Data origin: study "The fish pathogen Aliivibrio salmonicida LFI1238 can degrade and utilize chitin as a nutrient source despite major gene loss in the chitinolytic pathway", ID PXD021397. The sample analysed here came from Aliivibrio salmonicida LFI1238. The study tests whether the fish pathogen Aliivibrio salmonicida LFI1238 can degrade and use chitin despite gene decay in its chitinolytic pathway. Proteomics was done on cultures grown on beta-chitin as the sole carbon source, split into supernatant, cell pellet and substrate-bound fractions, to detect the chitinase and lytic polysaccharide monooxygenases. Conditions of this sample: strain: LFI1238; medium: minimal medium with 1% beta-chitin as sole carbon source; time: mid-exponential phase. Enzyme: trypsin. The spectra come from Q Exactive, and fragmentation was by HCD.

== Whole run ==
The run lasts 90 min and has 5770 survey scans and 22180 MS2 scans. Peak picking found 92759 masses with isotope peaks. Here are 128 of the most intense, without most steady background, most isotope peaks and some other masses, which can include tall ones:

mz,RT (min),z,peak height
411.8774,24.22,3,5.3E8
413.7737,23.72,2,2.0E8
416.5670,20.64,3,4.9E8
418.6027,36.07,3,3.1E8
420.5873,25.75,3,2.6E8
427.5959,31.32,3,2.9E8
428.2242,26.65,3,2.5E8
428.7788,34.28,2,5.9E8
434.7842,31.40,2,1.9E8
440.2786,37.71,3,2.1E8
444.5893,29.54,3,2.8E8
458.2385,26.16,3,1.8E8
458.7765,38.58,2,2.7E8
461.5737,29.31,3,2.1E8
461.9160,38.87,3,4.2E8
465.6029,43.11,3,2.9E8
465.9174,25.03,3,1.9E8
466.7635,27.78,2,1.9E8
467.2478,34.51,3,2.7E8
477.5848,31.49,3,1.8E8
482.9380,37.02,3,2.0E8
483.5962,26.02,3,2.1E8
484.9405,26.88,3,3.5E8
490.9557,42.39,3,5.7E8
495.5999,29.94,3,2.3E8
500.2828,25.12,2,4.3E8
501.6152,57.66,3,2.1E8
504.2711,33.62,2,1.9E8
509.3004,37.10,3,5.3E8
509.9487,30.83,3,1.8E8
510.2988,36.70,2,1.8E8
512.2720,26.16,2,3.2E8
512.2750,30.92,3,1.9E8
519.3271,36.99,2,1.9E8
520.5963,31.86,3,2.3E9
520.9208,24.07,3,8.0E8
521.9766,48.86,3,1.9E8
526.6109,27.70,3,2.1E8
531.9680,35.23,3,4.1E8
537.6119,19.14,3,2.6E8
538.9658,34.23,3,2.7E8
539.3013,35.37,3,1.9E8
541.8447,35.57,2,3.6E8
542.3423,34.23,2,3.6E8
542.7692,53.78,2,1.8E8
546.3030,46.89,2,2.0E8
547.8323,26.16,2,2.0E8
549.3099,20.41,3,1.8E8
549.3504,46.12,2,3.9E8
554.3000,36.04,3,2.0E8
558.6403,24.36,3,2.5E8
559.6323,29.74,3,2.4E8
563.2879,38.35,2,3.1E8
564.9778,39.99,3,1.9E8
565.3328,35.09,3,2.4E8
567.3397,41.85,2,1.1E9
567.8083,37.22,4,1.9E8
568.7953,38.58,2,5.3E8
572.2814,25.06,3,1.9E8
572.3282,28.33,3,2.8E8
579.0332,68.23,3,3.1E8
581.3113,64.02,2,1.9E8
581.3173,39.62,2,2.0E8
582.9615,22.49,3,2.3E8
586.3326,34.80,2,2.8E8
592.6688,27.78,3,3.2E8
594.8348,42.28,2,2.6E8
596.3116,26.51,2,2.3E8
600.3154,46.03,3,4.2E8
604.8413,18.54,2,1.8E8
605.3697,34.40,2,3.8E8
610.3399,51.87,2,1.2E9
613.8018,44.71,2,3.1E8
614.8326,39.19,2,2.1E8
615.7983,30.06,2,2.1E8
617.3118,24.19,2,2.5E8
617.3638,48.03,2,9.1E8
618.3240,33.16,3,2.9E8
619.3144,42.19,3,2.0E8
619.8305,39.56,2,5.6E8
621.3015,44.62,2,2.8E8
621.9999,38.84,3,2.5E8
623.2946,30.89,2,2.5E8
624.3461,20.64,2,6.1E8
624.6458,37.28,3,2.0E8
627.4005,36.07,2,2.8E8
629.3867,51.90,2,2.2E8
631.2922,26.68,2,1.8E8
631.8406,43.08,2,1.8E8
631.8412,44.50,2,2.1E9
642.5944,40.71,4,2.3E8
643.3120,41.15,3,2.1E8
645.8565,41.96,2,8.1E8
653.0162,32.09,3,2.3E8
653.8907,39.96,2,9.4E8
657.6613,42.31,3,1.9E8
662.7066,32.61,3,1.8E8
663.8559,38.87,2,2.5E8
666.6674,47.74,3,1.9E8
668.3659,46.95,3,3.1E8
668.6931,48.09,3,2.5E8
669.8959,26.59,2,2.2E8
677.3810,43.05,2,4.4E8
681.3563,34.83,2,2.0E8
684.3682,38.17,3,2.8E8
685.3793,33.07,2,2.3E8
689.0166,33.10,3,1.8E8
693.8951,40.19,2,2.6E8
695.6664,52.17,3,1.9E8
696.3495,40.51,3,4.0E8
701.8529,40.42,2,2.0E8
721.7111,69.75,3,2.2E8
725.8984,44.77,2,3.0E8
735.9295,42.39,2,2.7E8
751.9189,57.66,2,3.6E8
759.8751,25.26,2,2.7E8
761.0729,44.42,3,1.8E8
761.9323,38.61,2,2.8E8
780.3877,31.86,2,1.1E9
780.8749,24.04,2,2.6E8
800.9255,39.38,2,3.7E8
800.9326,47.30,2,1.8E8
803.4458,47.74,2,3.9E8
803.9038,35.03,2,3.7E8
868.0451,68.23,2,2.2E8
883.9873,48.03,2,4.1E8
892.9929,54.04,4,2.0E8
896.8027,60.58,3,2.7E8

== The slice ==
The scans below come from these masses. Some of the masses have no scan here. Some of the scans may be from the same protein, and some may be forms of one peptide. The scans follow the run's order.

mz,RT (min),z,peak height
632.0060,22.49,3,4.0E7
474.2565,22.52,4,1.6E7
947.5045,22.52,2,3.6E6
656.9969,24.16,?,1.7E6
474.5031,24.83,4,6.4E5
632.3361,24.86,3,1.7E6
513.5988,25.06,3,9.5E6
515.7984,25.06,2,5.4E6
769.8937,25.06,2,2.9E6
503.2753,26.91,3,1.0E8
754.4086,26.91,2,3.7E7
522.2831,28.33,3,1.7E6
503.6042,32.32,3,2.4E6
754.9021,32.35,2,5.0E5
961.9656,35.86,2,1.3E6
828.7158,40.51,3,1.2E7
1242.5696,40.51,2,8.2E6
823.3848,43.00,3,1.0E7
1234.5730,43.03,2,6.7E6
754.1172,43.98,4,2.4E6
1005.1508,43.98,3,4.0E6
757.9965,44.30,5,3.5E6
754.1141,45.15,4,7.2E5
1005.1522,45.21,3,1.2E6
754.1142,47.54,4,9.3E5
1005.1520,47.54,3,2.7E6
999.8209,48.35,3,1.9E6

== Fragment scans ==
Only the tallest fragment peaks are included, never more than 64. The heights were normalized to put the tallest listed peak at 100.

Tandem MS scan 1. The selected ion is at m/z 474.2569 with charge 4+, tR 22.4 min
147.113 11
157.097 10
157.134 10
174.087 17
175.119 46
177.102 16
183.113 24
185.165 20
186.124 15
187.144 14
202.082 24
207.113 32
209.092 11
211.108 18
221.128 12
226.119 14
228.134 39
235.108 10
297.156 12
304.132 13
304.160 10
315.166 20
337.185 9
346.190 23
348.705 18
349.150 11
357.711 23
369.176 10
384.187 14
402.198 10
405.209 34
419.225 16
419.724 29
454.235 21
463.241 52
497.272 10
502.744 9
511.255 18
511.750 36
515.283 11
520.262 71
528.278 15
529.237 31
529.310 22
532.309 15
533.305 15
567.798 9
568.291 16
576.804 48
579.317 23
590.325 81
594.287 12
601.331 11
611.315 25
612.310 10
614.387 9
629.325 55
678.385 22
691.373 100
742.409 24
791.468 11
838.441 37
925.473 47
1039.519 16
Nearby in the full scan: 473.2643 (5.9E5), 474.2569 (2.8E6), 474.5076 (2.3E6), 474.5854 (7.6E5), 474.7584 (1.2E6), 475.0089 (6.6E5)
Candidate: LNKGDTILNSFTGKTER (confident, 99%)
Ion assignments: NS-CO internal 174.087, y1 175.119, KG internal 186.124, NS internal 202.082, SF-CO internal 207.113, b2-NH3 211.108, b2 228.134, SF internal 235.108, y2 304.160, b6++ 315.166, y6-H2O++ 337.185, y6++ 346.190, NSF internal 349.150, KGDT internal 402.198, y3 405.209, y7++ 419.724, y8-H2O++ 454.235, y8++ 463.241, b14+++ 497.272, b5-NH3 511.255, y9-NH3++ 511.750, y9++ 520.262, b5 528.278, y4 533.305, y10-H2O++ 567.798, y10-NH3++ 568.291, y10++ 576.804, y5 590.325, a6 601.331, b6-H2O 611.315, b6 629.325, y6 691.373, b7 742.409, y7 838.441, y8 925.473, y9 1039.519

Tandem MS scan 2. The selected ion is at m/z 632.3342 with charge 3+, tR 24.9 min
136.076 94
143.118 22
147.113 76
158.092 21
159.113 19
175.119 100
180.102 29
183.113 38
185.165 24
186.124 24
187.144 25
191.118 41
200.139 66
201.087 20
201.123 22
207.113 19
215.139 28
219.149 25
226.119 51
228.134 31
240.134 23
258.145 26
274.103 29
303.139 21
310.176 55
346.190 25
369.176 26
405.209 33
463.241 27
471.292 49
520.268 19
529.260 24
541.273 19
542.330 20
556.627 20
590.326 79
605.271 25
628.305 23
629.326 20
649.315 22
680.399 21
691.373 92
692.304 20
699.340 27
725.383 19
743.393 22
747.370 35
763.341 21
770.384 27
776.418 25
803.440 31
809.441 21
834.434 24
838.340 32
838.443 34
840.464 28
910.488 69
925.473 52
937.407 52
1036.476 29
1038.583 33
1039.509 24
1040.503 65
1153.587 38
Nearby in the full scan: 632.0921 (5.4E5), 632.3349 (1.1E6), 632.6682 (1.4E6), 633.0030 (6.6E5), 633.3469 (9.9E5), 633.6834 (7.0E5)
Compared with scan 1, this peptide measures about 0.98 Da heavier. Shared peaks include scan 1's y1, y3, y5, y6, y6++, y7, y8 and y8++. Shifted by that mass: scan 1's y9 to 1040.503.
Candidate: LNKGDTILN[Deamidated]SFTGKTER (fairly confident, 95%)
Ion assignments: y1-NH3 158.092, y1 175.119, a2 200.139, b2 228.134, GDT internal 274.103, y6++ 346.190, y3 405.209, y8++ 463.241, y15+++ 556.627, y5 590.326, b6 629.326, y6 691.373, b7-NH3 725.383, y14++ 770.384, y15++ 834.434, y7 838.443, y8 925.473, y9 1040.503, y10 1153.587

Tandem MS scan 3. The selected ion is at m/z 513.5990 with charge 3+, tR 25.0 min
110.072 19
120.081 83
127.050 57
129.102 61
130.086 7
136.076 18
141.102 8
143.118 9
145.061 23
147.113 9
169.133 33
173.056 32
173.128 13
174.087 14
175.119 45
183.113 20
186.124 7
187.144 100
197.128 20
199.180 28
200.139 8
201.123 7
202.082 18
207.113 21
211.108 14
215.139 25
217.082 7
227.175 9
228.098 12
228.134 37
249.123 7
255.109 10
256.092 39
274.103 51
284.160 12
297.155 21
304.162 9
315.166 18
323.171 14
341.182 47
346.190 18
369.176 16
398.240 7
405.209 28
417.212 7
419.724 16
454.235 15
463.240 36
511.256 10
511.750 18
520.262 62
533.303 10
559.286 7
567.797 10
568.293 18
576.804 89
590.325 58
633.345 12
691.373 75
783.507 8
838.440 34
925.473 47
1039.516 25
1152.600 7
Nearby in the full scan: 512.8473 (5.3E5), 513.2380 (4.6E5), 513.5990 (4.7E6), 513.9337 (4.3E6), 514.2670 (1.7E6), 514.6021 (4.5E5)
Relative to scan 1, this peptide measures about 355.22 Da lighter. The peaks in common include that scan's y6++, y7, y7++, y8, y8++, y9, y9++ and y10++. Moved by the same mass: that scan's b5 to 173.056 (b2 here), b6 to 274.103 (b3 here).
Candidate: GDTILNSFTGKTER (confident, 99%)
Ion assignments: Imm-F 120.081, a2 145.061, b2 173.056, NS-CO internal 174.087, y1 175.119, GK internal 186.124, TI-CO internal 187.144, TI-H2O internal 197.128, IL-CO internal 199.180, LN-CO internal 200.139, NS internal 202.082, TI internal 215.139, DT internal 217.082, IL internal 227.175, LN internal 228.134, FT internal 249.123, b3-H2O 256.092, b3 274.103, LNS-H2O internal 297.155, y2 304.162, LNS internal 315.166, y6++ 346.190, b4-H2O 369.176, y3 405.209, y7++ 419.724, y8-H2O++ 454.235, y8++ 463.240, y9-H2O++ 511.256, y9-NH3++ 511.750, y9++ 520.262, y4 533.303, b11++ 567.797, y10-NH3++ 568.293, y10++ 576.804, y5 590.325, y11++ 633.345, y6 691.373, y7 838.440, y8 925.473, y9 1039.516, y10 1152.600

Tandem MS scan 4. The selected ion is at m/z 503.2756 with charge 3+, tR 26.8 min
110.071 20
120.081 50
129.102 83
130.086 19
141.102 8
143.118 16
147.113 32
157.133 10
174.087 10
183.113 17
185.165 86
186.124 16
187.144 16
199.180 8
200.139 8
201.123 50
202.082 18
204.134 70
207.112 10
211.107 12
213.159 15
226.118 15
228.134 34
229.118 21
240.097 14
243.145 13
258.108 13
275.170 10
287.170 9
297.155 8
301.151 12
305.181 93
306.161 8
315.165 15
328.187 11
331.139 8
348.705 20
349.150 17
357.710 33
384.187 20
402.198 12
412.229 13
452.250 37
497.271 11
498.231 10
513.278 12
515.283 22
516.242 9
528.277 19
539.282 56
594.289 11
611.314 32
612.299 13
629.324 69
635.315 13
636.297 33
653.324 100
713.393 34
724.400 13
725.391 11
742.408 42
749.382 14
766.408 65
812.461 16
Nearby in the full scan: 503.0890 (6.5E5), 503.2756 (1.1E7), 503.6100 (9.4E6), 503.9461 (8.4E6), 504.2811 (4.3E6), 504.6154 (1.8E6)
Against scan 1, this peptide measures about 386.19 Da lighter. Recurring here: scan 1's b2, b5, b6, b6++ and b7. Shifted by that mass: that scan's y4 to 147.113 (y1 here), y5 to 204.134 (y2 here), y6 to 305.181 (y3 here), y7 to 452.250 (y4 here), y8 to 539.282 (y5 here).
Candidate: LNKGDTILNSFTGK (confident, 99%)
Ion assignments: Imm-F 120.081, y1-H2O 129.102, y1-NH3 130.086, y1 147.113, NS-CO internal 174.087, y2-H2O 186.124, a2 200.139, NS internal 202.082, y2 204.134, b2-NH3 211.107, b2 228.134, NK internal 243.145, y3-H2O 287.170, KGD internal 301.151, y3 305.181, b6-H2O++ 306.161, b6++ 315.165, NSF-H2O internal 331.139, NSF internal 349.150, KGDT internal 402.198, y4 452.250, precursor-H2O+++ 497.271, b5 528.277, y5 539.282, b6-H2O 611.314, b6-NH3 612.299, b6 629.324, y6-H2O 635.315, y6-NH3 636.297, y6 653.324, b7-H2O 724.400, b7 742.408, y7-NH3 749.382, y7 766.408

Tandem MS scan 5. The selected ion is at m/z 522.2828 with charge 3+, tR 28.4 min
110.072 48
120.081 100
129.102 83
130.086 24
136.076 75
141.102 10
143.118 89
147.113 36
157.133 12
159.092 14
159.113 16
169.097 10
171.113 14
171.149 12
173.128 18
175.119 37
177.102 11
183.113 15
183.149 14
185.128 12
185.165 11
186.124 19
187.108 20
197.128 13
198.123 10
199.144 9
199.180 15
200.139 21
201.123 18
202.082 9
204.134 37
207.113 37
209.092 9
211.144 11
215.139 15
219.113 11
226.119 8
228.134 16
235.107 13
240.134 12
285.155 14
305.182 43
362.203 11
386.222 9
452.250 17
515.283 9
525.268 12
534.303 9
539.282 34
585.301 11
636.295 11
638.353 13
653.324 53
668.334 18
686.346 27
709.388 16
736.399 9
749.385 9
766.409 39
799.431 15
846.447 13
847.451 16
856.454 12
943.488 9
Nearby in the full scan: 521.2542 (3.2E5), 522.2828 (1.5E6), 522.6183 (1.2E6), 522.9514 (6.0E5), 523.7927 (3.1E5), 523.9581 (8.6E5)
Compared with scan 4, the neutral mass is about 57.02 Da heavier. Shared peaks include that scan's y1, y2, y3, y4, y5, y6 and y7. Moved by the same mass: scan 4's b2 to 285.155, b5 to 585.301, b6 to 686.346, b7 to 799.431.
Candidate: [Carbamidomethyl]-LNKGDTILNSFTGK (leaning, 75%); LNK[Carbamidomethyl]GDTILNSFTGK (doubtful, 10%)
The site of the modification is ambiguous.
Ion assignments, taking the likeliest candidate: Imm-F 120.081, y1-H2O 129.102, y1-NH3 130.086, a1 143.118, y1 147.113, b1 171.113, y2-H2O 186.124, y2-NH3 187.108, TI-H2O internal 197.128, b3-H2O++ 198.123, LN-CO internal 200.139, NS internal 202.082, y2 204.134, SF-CO internal 207.113, TI internal 215.139, LN internal 228.134, SF internal 235.107, b2 285.155, y3 305.182, y4 452.250, y5 539.282, b5 585.301, y6-NH3 636.295, y6 653.324, b6-H2O 668.334, b6 686.346, y7-NH3 749.385, y7 766.409, b7 799.431

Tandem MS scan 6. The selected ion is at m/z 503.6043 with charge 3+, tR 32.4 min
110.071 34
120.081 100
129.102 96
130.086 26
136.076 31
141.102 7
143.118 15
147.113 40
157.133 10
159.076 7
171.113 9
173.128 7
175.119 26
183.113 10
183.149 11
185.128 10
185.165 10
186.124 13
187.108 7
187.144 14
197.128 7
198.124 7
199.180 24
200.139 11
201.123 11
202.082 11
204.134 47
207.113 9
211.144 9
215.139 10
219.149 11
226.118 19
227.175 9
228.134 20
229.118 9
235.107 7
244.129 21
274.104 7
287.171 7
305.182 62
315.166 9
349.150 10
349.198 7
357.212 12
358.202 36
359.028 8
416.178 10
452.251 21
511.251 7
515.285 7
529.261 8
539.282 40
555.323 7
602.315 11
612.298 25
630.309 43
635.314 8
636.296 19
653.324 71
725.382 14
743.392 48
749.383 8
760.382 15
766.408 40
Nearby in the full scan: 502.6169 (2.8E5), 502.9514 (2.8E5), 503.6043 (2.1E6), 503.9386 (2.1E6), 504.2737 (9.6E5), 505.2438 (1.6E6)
Against scan 4, this peptide measures about 0.99 Da heavier. Shared peaks include that scan's y1, y2, y3, y4, y5, y6 and y7. Shifted by that mass: that scan's b2 to 229.118, b5 to 529.261, b6 to 630.309, b7 to 743.392.
Candidate: LN[Deamidated]KGDTILNSFTGK (fairly confident, 95%)
Ion assignments: Imm-F 120.081, y1-H2O 129.102, y1-NH3 130.086, y1 147.113, TG internal 159.076, y2-H2O 186.124, y2-NH3 187.108, TI-CO internal 187.144, TI-H2O internal 197.128, IL-CO internal 199.180, LN-CO internal 200.139, a2 201.123, NS internal 202.082, y2 204.134, SF-CO internal 207.113, TI internal 215.139, IL internal 227.175, LN internal 228.134, b2 229.118, SF internal 235.107, N[Deamidated]K internal 244.129, GDT internal 274.104, y3-H2O 287.171, y3 305.182, LNS internal 315.166, NSF internal 349.150, b3 357.212, N[Deamidated]KGD internal 416.178, y4 452.251, b5-H2O 511.251, b5 529.261, y5 539.282, a6 602.315, b6-H2O 612.298, b6 630.309, y6-H2O 635.314, y6-NH3 636.296, y6 653.324, b7-H2O 725.382, b7 743.392, y7-NH3 749.383, y7 766.408

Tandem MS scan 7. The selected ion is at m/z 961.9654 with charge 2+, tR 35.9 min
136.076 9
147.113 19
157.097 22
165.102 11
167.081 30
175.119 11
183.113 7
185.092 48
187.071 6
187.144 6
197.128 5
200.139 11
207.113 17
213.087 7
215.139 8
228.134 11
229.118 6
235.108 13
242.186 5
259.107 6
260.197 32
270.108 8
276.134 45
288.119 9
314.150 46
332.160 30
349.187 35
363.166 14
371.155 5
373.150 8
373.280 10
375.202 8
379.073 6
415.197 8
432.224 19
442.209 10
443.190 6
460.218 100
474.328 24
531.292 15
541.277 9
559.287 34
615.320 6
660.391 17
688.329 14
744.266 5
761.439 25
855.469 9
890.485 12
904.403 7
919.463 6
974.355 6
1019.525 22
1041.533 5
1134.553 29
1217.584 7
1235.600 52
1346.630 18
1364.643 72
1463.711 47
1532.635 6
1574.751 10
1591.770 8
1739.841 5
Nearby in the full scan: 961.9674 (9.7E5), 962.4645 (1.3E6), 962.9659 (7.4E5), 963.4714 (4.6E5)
Candidate: PSFQVETDEETGETILK (confident, 99%)
Ion assignments: y1 147.113, a2 157.097, b2-H2O 167.081, b2 185.092, GE internal 187.071, TI-CO internal 187.144, TI-H2O internal 197.128, QV-CO internal 200.139, SF-CO internal 207.113, TI internal 215.139, QV internal 228.134, VE internal 229.118, SF internal 235.108, y2-H2O 242.186, y2 260.197, ETG-H2O internal 270.108, FQ internal 276.134, ETG internal 288.119, b3-H2O 314.150, b3 332.160, SFQ internal 363.166, y3 373.280, FQV internal 375.202, a4 432.224, b4-H2O 442.209, b4-NH3 443.190, b4 460.218, y4 474.328, a5 531.292, b5-H2O 541.277, b5 559.287, y6 660.391, b6 688.329, y7 761.439, y8 890.485, b8 904.403, y9 1019.525, y10 1134.553, y11-H2O 1217.584, y11 1235.600, y12-H2O 1346.630, y12 1364.643, y13 1463.711, b14-H2O 1532.635, y14-NH3 1574.751, y14 1591.770

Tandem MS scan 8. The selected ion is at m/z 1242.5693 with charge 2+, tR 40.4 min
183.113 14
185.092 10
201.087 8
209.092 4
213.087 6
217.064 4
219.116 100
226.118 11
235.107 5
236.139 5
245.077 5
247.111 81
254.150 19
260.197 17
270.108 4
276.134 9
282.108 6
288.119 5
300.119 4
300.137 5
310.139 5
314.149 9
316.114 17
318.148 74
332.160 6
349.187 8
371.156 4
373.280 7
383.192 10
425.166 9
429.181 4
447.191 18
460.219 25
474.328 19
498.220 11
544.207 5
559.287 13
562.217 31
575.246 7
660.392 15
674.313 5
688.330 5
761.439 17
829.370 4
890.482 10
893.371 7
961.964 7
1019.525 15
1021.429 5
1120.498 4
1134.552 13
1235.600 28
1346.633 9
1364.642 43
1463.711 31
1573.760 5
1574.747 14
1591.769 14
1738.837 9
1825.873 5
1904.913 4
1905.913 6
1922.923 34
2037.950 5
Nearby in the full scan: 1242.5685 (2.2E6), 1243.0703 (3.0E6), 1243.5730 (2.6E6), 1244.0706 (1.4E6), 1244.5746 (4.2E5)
Relative to scan 7, the neutral mass is about 561.21 Da heavier. The peaks in common include scan 7's y7, y8, y9, y10, y11, y12, y13 and y14. Shifted by that mass: scan 7's b3 to 893.371 (b8 here), b4 to 1021.429 (b9 here), b5 to 1120.498 (b10 here).
Candidate: M[Oxidation]VAEDPSFQVETDEETGETILK (confident, 99%)
Ion assignments: b2-CH4SO 183.113, PS internal 185.092, AE internal 201.087, DP internal 213.087, a2 219.116, SF internal 235.107, ED internal 245.077, b2 247.111, b3-CH4SO 254.150, y2 260.197, ETG-H2O internal 270.108, FQ internal 276.134, DPS-H2O internal 282.108, ETG internal 288.119, DPS internal 300.119, b3-H2O 300.137, PSF-H2O internal 314.149, AED internal 316.114, b3 318.148, PSF internal 332.160, y3 373.280, b4-CH4SO 383.192, b4-H2O 429.181, b4 447.191, PSFQ internal 460.219, y4 474.328, b5-CH4SO 498.220, b5-H2O 544.207, PSFQV internal 559.287, b5 562.217, y6 660.392, y12-NH3++ 674.313, PSFQVE internal 688.330, y7 761.439, b8-CH4SO 829.370, y8 890.482, b8 893.371, y17++ 961.964, y9 1019.525, b9 1021.429, b10 1120.498, y10 1134.552, y11 1235.600, y12-H2O 1346.633, y12 1364.642, y13 1463.711, y14-H2O 1573.760, y14-NH3 1574.747, y14 1591.769, y15 1738.837, y16 1825.873, y17-H2O 1904.913, y17-H2O iso1 1905.913, y17 1922.923, y18 2037.950

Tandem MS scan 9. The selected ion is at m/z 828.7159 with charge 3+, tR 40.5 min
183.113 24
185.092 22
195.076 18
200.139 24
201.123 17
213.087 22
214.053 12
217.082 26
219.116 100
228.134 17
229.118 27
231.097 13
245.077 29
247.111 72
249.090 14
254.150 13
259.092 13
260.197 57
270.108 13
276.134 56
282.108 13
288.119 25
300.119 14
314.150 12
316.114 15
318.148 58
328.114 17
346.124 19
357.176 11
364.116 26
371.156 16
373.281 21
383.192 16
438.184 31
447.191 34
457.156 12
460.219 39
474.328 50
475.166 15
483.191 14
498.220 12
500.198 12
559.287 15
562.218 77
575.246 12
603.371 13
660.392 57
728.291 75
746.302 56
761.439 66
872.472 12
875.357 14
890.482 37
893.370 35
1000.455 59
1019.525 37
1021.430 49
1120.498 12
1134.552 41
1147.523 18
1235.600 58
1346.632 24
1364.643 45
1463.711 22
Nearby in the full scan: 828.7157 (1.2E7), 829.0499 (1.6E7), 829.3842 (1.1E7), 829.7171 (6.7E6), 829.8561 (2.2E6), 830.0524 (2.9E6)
The same neutral mass as scan 8, at another charge and at about the same time. Shared peaks include that scan's y6, y7, y8, y9, y10, y11, y12 and y13.
Candidate: M[Oxidation]VAEDPSFQVETDEETGETILK (confident, 99%)
Ion assignments: b2-CH4SO 183.113, PS internal 185.092, QV-CO internal 200.139, VE-CO internal 201.123, DP internal 213.087, TD internal 217.082, a2 219.116, QV internal 228.134, VE internal 229.118, ET internal 231.097, ED internal 245.077, b2 247.111, b3-CH4SO 254.150, EE internal 259.092, y2 260.197, ETG-H2O internal 270.108, FQ internal 276.134, DPS-H2O internal 282.108, ETG internal 288.119, DPS internal 300.119, AED internal 316.114, b3 318.148, ETD-H2O internal 328.114, ETD internal 346.124, QVE internal 357.176, y3 373.281, b4-CH4SO 383.192, b4 447.191, PSFQ internal 460.219, y4 474.328, ETDE internal 475.166, b5-CH4SO 498.220, PSFQV internal 559.287, b5 562.218, y5 603.371, y6 660.392, b7-H2O 728.291, b7 746.302, y7 761.439, y8-H2O 872.472, b8-H2O 875.357, y8 890.482, b8 893.370, y9 1019.525, b9 1021.430, b10 1120.498, y10 1134.552, y11 1235.600, y12-H2O 1346.632, y12 1364.643, y13 1463.711

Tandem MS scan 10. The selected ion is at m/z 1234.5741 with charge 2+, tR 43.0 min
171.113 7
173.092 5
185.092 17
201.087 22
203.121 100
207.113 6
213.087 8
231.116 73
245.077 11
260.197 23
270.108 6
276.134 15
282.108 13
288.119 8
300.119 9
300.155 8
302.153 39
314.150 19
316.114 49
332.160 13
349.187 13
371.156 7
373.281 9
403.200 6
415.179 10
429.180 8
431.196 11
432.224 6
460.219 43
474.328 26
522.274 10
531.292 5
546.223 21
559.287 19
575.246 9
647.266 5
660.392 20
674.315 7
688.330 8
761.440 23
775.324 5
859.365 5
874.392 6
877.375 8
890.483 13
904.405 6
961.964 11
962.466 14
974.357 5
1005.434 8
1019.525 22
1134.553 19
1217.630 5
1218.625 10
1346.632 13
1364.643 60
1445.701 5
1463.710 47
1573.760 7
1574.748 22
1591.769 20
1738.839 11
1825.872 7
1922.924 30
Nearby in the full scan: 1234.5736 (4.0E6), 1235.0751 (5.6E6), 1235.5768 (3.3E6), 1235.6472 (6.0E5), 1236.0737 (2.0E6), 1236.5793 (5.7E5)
Against scan 8, the neutral mass is about 15.99 Da lighter. Recurring here: scan 8's y10, y12, y13, y14, y15, y16, y17 and y17++. Shifted by that mass: scan 8's b2 to 231.116, b3 to 302.153, b4 to 431.196, b5 to 546.223, b8 to 877.375.
Candidate: MVAEDPSFQVETDEETGETILK (confident, 99%)
Ion assignments: VA internal 171.113, AE-CO internal 173.092, PS internal 185.092, AE internal 201.087, a2 203.121, DP internal 213.087, b2 231.116, ED internal 245.077, y2 260.197, ETG-H2O internal 270.108, FQ internal 276.134, DPS-H2O internal 282.108, ETG internal 288.119, DPS internal 300.119, VAE internal 300.155, b3 302.153, PSF-H2O internal 314.150, AED internal 316.114, PSF internal 332.160, y3 373.281, a4 403.200, VAED internal 415.179, b4 431.196, PSFQ internal 460.219, y4 474.328, b5 546.223, PSFQV internal 559.287, y6 660.392, y12-NH3++ 674.315, PSFQVE internal 688.330, y7 761.440, b8-H2O 859.365, b8 877.375, y8 890.483, y17++ 961.964, y17++ iso1 962.466, b9 1005.434, y9 1019.525, y10 1134.553, y12-H2O 1346.632, y12 1364.643, y13-H2O 1445.701, y13 1463.710, y14-H2O 1573.760, y14-NH3 1574.748, y14 1591.769, y15 1738.839, y16 1825.872, y17 1922.924

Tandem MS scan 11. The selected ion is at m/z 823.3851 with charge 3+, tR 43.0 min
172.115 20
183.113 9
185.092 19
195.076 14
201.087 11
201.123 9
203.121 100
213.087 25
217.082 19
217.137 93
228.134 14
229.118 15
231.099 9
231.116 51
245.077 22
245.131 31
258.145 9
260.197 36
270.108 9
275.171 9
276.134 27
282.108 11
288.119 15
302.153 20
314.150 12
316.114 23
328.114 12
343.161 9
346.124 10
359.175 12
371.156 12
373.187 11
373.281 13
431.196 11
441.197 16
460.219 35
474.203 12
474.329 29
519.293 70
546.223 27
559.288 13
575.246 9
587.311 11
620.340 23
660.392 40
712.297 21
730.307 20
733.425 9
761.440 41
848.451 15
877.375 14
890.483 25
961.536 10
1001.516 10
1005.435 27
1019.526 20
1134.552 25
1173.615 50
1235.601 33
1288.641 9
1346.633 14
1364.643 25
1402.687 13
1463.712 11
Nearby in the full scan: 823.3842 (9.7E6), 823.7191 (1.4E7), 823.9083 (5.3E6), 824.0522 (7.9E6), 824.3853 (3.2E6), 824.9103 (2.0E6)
The same neutral mass as scan 10, at another charge and at about the same time. The peaks in common include that scan's y4, y6, y7, y8, y9, y10, y12 and y13.
Candidate: MVAEDPSFQVETDEETGETILK (confident, 99%)
Ion assignments: PS internal 185.092, AE internal 201.087, VE-CO internal 201.123, a2 203.121, DP internal 213.087, TD internal 217.082, QV internal 228.134, VE internal 229.118, ET internal 231.099, b2 231.116, ED internal 245.077, y2 260.197, ETG-H2O internal 270.108, FQ internal 276.134, ETG internal 288.119, b3 302.153, AED internal 316.114, ETD-H2O internal 328.114, ETD internal 346.124, y3 373.281, b4 431.196, PSFQ internal 460.219, y4 474.329, b5 546.223, PSFQV internal 559.288, y6 660.392, b7-H2O 712.297, b7 730.307, y7 761.440, b8 877.375, y8 890.483, y9-H2O 1001.516, b9 1005.435, y9 1019.526, y10 1134.552, y11 1235.601, y12-H2O 1346.633, y12 1364.643, y13 1463.712

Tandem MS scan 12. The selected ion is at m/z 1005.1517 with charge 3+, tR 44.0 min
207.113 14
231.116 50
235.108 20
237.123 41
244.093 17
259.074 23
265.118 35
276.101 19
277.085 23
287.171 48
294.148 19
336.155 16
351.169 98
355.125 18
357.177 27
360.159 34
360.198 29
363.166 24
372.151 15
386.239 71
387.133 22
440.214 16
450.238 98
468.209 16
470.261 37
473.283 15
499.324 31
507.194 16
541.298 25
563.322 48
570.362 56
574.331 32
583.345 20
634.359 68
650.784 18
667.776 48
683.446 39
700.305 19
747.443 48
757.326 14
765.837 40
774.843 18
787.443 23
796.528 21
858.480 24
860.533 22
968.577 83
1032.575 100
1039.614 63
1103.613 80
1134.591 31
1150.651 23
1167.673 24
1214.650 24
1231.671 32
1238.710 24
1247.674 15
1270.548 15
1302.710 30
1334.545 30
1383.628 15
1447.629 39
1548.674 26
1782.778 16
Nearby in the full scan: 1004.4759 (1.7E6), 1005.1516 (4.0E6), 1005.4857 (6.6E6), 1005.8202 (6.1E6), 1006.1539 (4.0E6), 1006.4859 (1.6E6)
Candidate: MVEM[Oxidation]QANDRNELTYAQAGDIIAIVGM[Oxidation]K (confident, 99%)
Ion assignments: YA-CO internal 207.113, b2 231.116, YA internal 235.108, TY-CO internal 237.123, NE internal 244.093, EM[Oxidation]-H2O internal 259.074, TY internal 265.118, M[Oxidation]Q internal 276.101, EM[Oxidation] internal 277.085, y3-CH4SO 287.171, y2 294.148, TYA internal 336.155, y3 351.169, NEL internal 357.177, b3 360.159, YAQ internal 363.166, QAGD internal 372.151, y4-CH4SO 386.239, y4 450.238, y5-CH4SO 499.324, b4 507.194, y5 563.322, y6-CH4SO 570.362, y6 634.359, b11++ 667.776, y7-CH4SO 683.446, y7 747.443, b13-H2O++ 765.837, b13++ 774.843, y8-CH4SO 796.528, y8 860.533, y10-CH4SO 968.577, y10 1032.575, y11-CH4SO 1039.614, y11 1103.613, y12-CH4SO 1167.673, y12-NH3 1214.650, y12 1231.671, y13-CH4SO 1238.710, b11-CH4SO 1270.548, y13 1302.710, b11 1334.545, b12-CH4SO 1383.628, b12 1447.629, b13 1548.674, b15 1782.778

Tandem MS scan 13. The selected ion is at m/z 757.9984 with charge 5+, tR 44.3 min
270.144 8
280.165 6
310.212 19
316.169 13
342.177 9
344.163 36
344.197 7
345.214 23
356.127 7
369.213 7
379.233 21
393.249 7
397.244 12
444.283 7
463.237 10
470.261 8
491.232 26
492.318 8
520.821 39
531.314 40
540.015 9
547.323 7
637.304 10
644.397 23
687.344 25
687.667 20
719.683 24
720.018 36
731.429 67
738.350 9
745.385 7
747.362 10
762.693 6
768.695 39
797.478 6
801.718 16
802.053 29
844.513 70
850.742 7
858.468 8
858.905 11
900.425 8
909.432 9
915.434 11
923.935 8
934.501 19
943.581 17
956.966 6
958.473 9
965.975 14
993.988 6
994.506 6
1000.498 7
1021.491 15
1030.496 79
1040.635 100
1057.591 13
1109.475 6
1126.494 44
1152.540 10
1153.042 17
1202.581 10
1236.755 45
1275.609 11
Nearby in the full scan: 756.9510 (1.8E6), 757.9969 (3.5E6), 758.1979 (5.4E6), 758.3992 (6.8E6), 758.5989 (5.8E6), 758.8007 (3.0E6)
Candidate: NVQTGHTLC[Carbamidomethyl]DPKHEVTLEPM[Oxidation]VFPVPVISISVTPK (confident, 99%)
Ion assignments: PVI internal 310.212, b3 342.177, PM[Oxidation]V internal 344.163, VFP internal 344.197, y3 345.214, PVPV internal 393.249, PVIS internal 397.244, y4 444.283, PM[Oxidation]VF internal 491.232, y10++ 520.821, y5 531.314, b6 637.304, y6 644.397, b19+++ 719.683, b19+++ iso1 720.018, y7 731.429, b7 738.350, b20+++ 768.695, b21+++ 801.718, b21+++ iso1 802.053, y8 844.513, b22+++ 850.742, b15++ 858.905, b16-H2O++ 900.425, b16++ 909.432, y9 943.581, b17-H2O++ 956.966, b17++ 965.975, b18-H2O++ 1021.491, b18++ 1030.496, y10 1040.635, b10-NH3 1109.475, b10 1126.494, b20++ 1152.540, b20++ iso1 1153.042, y12 1236.755, b22++ 1275.609

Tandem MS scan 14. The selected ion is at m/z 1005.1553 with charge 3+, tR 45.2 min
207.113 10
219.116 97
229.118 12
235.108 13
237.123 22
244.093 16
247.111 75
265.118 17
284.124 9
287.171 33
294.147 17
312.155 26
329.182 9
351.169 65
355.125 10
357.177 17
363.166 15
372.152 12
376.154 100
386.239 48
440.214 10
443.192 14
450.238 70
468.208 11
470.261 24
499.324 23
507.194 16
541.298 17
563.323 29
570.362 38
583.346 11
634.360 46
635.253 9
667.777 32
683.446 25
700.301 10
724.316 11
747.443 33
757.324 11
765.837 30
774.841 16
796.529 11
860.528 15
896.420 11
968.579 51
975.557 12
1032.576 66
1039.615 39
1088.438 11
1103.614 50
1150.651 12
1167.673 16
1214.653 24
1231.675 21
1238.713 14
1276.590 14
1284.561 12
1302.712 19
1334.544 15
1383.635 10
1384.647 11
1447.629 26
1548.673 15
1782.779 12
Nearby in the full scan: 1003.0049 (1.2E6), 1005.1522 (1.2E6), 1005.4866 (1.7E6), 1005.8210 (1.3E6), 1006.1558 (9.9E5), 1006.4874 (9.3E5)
Same precursor as scan 12. A modification may sit on another residue here, which would move the fragments between the two sites. Shared peaks include scan 12's y5, y6, y7, y8, y10, y11, y12 and y13.
Candidate: M[Oxidation]VEMQANDRNELTYAQAGDIIAIVGM[Oxidation]K (confident, 99%)
Ion assignments: YA-CO internal 207.113, a2 219.116, VE internal 229.118, YA internal 235.108, TY-CO internal 237.123, NE internal 244.093, b2 247.111, TY internal 265.118, y3-CH4SO 287.171, y2 294.147, b3-CH4SO 312.155, y3 351.169, NEL internal 357.177, YAQ internal 363.166, QAGD internal 372.152, b3 376.154, y4-CH4SO 386.239, b4-CH4SO 443.192, y4 450.238, y5-CH4SO 499.324, b4 507.194, y5 563.323, y6-CH4SO 570.362, y6 634.360, b5 635.253, b11++ 667.777, y7-CH4SO 683.446, b12++ 724.316, y7 747.443, b13-H2O++ 765.837, b13++ 774.841, y8-CH4SO 796.529, y8 860.528, y10-CH4SO 968.579, y9 975.557, y10 1032.576, y11-CH4SO 1039.615, y11 1103.614, y12-CH4SO 1167.673, y12-NH3 1214.653, y12 1231.675, y13-CH4SO 1238.713, y13 1302.712, b11 1334.544, b12-CH4SO 1383.635, b12-CH4SO iso1 1384.647, b12 1447.629, b13 1548.673, b15 1782.779

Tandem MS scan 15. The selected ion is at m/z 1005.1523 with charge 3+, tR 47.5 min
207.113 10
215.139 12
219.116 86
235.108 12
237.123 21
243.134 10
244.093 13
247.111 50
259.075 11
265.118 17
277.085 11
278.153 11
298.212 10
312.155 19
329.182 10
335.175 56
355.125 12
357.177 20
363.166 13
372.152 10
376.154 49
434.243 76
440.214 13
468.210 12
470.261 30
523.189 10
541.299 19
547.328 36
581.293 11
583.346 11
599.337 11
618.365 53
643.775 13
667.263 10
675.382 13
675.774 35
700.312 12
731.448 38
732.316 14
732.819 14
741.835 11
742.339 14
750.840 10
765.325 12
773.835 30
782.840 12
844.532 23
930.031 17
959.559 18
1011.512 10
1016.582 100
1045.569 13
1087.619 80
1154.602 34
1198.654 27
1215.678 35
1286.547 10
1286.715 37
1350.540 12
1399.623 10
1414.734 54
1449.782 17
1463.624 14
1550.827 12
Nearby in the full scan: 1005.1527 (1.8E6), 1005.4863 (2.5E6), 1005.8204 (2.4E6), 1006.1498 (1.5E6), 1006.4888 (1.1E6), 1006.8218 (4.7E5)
Candidate: M[Oxidation]VEM[Oxidation]QANDRNELTYAQAGDIIAIVGMK (confident, 99%)
Ion assignments: YA-CO internal 207.113, LT internal 215.139, a2 219.116, YA internal 235.108, TY-CO internal 237.123, EL internal 243.134, NE internal 244.093, b2 247.111, EM[Oxidation]-H2O internal 259.075, TY internal 265.118, EM[Oxidation] internal 277.085, y2 278.153, IIA internal 298.212, b3-CH4SO 312.155, y3 335.175, NEL internal 357.177, YAQ internal 363.166, QAGD internal 372.152, b3 376.154, y4 434.243, b4 523.189, y5 547.328, y12-H2O++ 599.337, y6 618.365, b11-NH3++ 667.263, b11++ 675.774, y7 731.448, b12++ 732.316, b12++ iso1 732.819, b13-H2O++ 773.835, b13++ 782.840, y8 844.532, y9 959.559, y10 1016.582, y11 1087.619, y12-NH3 1198.654, y12 1215.678, b11-CH4SO 1286.547, y13 1286.715, b11 1350.540, b12-CH4SO 1399.623, y14 1449.782, b12 1463.624, y15 1550.827

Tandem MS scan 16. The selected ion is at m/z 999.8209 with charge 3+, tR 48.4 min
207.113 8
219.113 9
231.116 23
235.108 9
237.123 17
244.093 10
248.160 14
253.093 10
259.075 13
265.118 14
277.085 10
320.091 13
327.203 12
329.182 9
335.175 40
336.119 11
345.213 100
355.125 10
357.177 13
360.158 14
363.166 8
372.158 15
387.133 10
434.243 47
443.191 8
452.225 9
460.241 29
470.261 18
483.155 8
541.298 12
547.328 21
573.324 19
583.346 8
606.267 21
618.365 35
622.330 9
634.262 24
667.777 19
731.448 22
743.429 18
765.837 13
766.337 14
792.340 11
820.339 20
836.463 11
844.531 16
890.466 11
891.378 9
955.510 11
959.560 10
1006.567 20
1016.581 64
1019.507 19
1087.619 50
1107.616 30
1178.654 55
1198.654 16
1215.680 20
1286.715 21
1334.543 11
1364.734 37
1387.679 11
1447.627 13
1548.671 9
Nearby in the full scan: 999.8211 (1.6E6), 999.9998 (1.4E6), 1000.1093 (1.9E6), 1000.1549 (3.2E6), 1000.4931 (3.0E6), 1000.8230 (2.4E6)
Compared with scan 12, the neutral mass is about 15.99 Da lighter. Shared peaks include scan 12's b2, b3, b11, b11++, b12 and b13. Moved by the same mass: that scan's y3 to 335.175, y4 to 434.243, y5 to 547.328, y6 to 618.365, y7 to 731.448.
Candidate: MVEM[Oxidation]QANDRNELTYAQAGDIIAIVGMK (confident, 99%)
Ion assignments: YA-CO internal 207.113, b2 231.116, YA internal 235.108, TY-CO internal 237.123, NE internal 244.093, EM[Oxidation]-H2O internal 259.075, TY internal 265.118, EM[Oxidation] internal 277.085, y3 335.175, NEL internal 357.177, b3 360.158, YAQ internal 363.166, y4 434.243, y5 547.328, y6 618.365, b11++ 667.777, y7 731.448, b13-H2O++ 765.837, b13-H2O++ iso1 766.337, a7 792.340, b7 820.339, y8 844.531, y9 959.560, y10 1016.581, y11 1087.619, y12-NH3 1198.654, y12 1215.680, y13 1286.715, b11 1334.543, b12 1447.627, b13 1548.671

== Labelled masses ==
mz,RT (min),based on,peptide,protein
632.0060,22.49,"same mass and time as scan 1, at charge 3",LNKGDTILNSFTGKTER,fusA
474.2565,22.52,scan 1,LNKGDTILNSFTGKTER,fusA
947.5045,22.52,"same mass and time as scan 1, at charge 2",LNKGDTILNSFTGKTER,fusA
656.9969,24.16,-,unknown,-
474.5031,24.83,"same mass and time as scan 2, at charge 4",LNKGDTILN[Deamidated]SFTGKTER,fusA
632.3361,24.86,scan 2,LNKGDTILN[Deamidated]SFTGKTER,fusA
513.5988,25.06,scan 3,GDTILNSFTGKTER,fusA
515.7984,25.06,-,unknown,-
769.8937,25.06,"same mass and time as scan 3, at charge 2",GDTILNSFTGKTER,fusA
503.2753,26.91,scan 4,LNKGDTILNSFTGK,fusA
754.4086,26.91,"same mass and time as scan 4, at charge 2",LNKGDTILNSFTGK,fusA
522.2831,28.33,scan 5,[Carbamidomethyl]-LNKGDTILNSFTGK (site uncertain),fusA
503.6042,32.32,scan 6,LN[Deamidated]KGDTILNSFTGK,fusA
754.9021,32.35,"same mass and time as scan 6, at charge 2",LN[Deamidated]KGDTILNSFTGK,fusA
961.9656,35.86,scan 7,PSFQVETDEETGETILK,fusA
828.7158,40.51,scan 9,M[Oxidation]VAEDPSFQVETDEETGETILK,fusA
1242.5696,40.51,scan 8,M[Oxidation]VAEDPSFQVETDEETGETILK,fusA
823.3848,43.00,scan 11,MVAEDPSFQVETDEETGETILK,fusA
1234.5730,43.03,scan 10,MVAEDPSFQVETDEETGETILK,fusA
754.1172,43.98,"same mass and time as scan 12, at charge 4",MVEM[Oxidation]QANDRNELTYAQAGDIIAIVGM[Oxidation]K,fusA
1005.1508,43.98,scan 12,MVEM[Oxidation]QANDRNELTYAQAGDIIAIVGM[Oxidation]K,fusA
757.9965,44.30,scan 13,NVQTGHTLC[Carbamidomethyl]DPKHEVTLEPM[Oxidation]VFPVPVISISVTPK,fusA
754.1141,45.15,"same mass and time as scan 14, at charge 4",M[Oxidation]VEMQANDRNELTYAQAGDIIAIVGM[Oxidation]K,fusA
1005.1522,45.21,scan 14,M[Oxidation]VEMQANDRNELTYAQAGDIIAIVGM[Oxidation]K,fusA
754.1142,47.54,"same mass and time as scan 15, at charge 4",M[Oxidation]VEM[Oxidation]QANDRNELTYAQAGDIIAIVGMK,fusA
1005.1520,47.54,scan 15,M[Oxidation]VEM[Oxidation]QANDRNELTYAQAGDIIAIVGMK,fusA
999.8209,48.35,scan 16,MVEM[Oxidation]QANDRNELTYAQAGDIIAIVGMK,fusA

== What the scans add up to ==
- Scans 1, 2, 3, 4, 5, 6, 7, 8, 9, 10, 11, 12, 13, 14, 15 and 16: 7 peptides of Elongation factor G (fusA, B6ENH1). These scans cover residues 332-348, 352-412 and 427-448 of its 694 residues.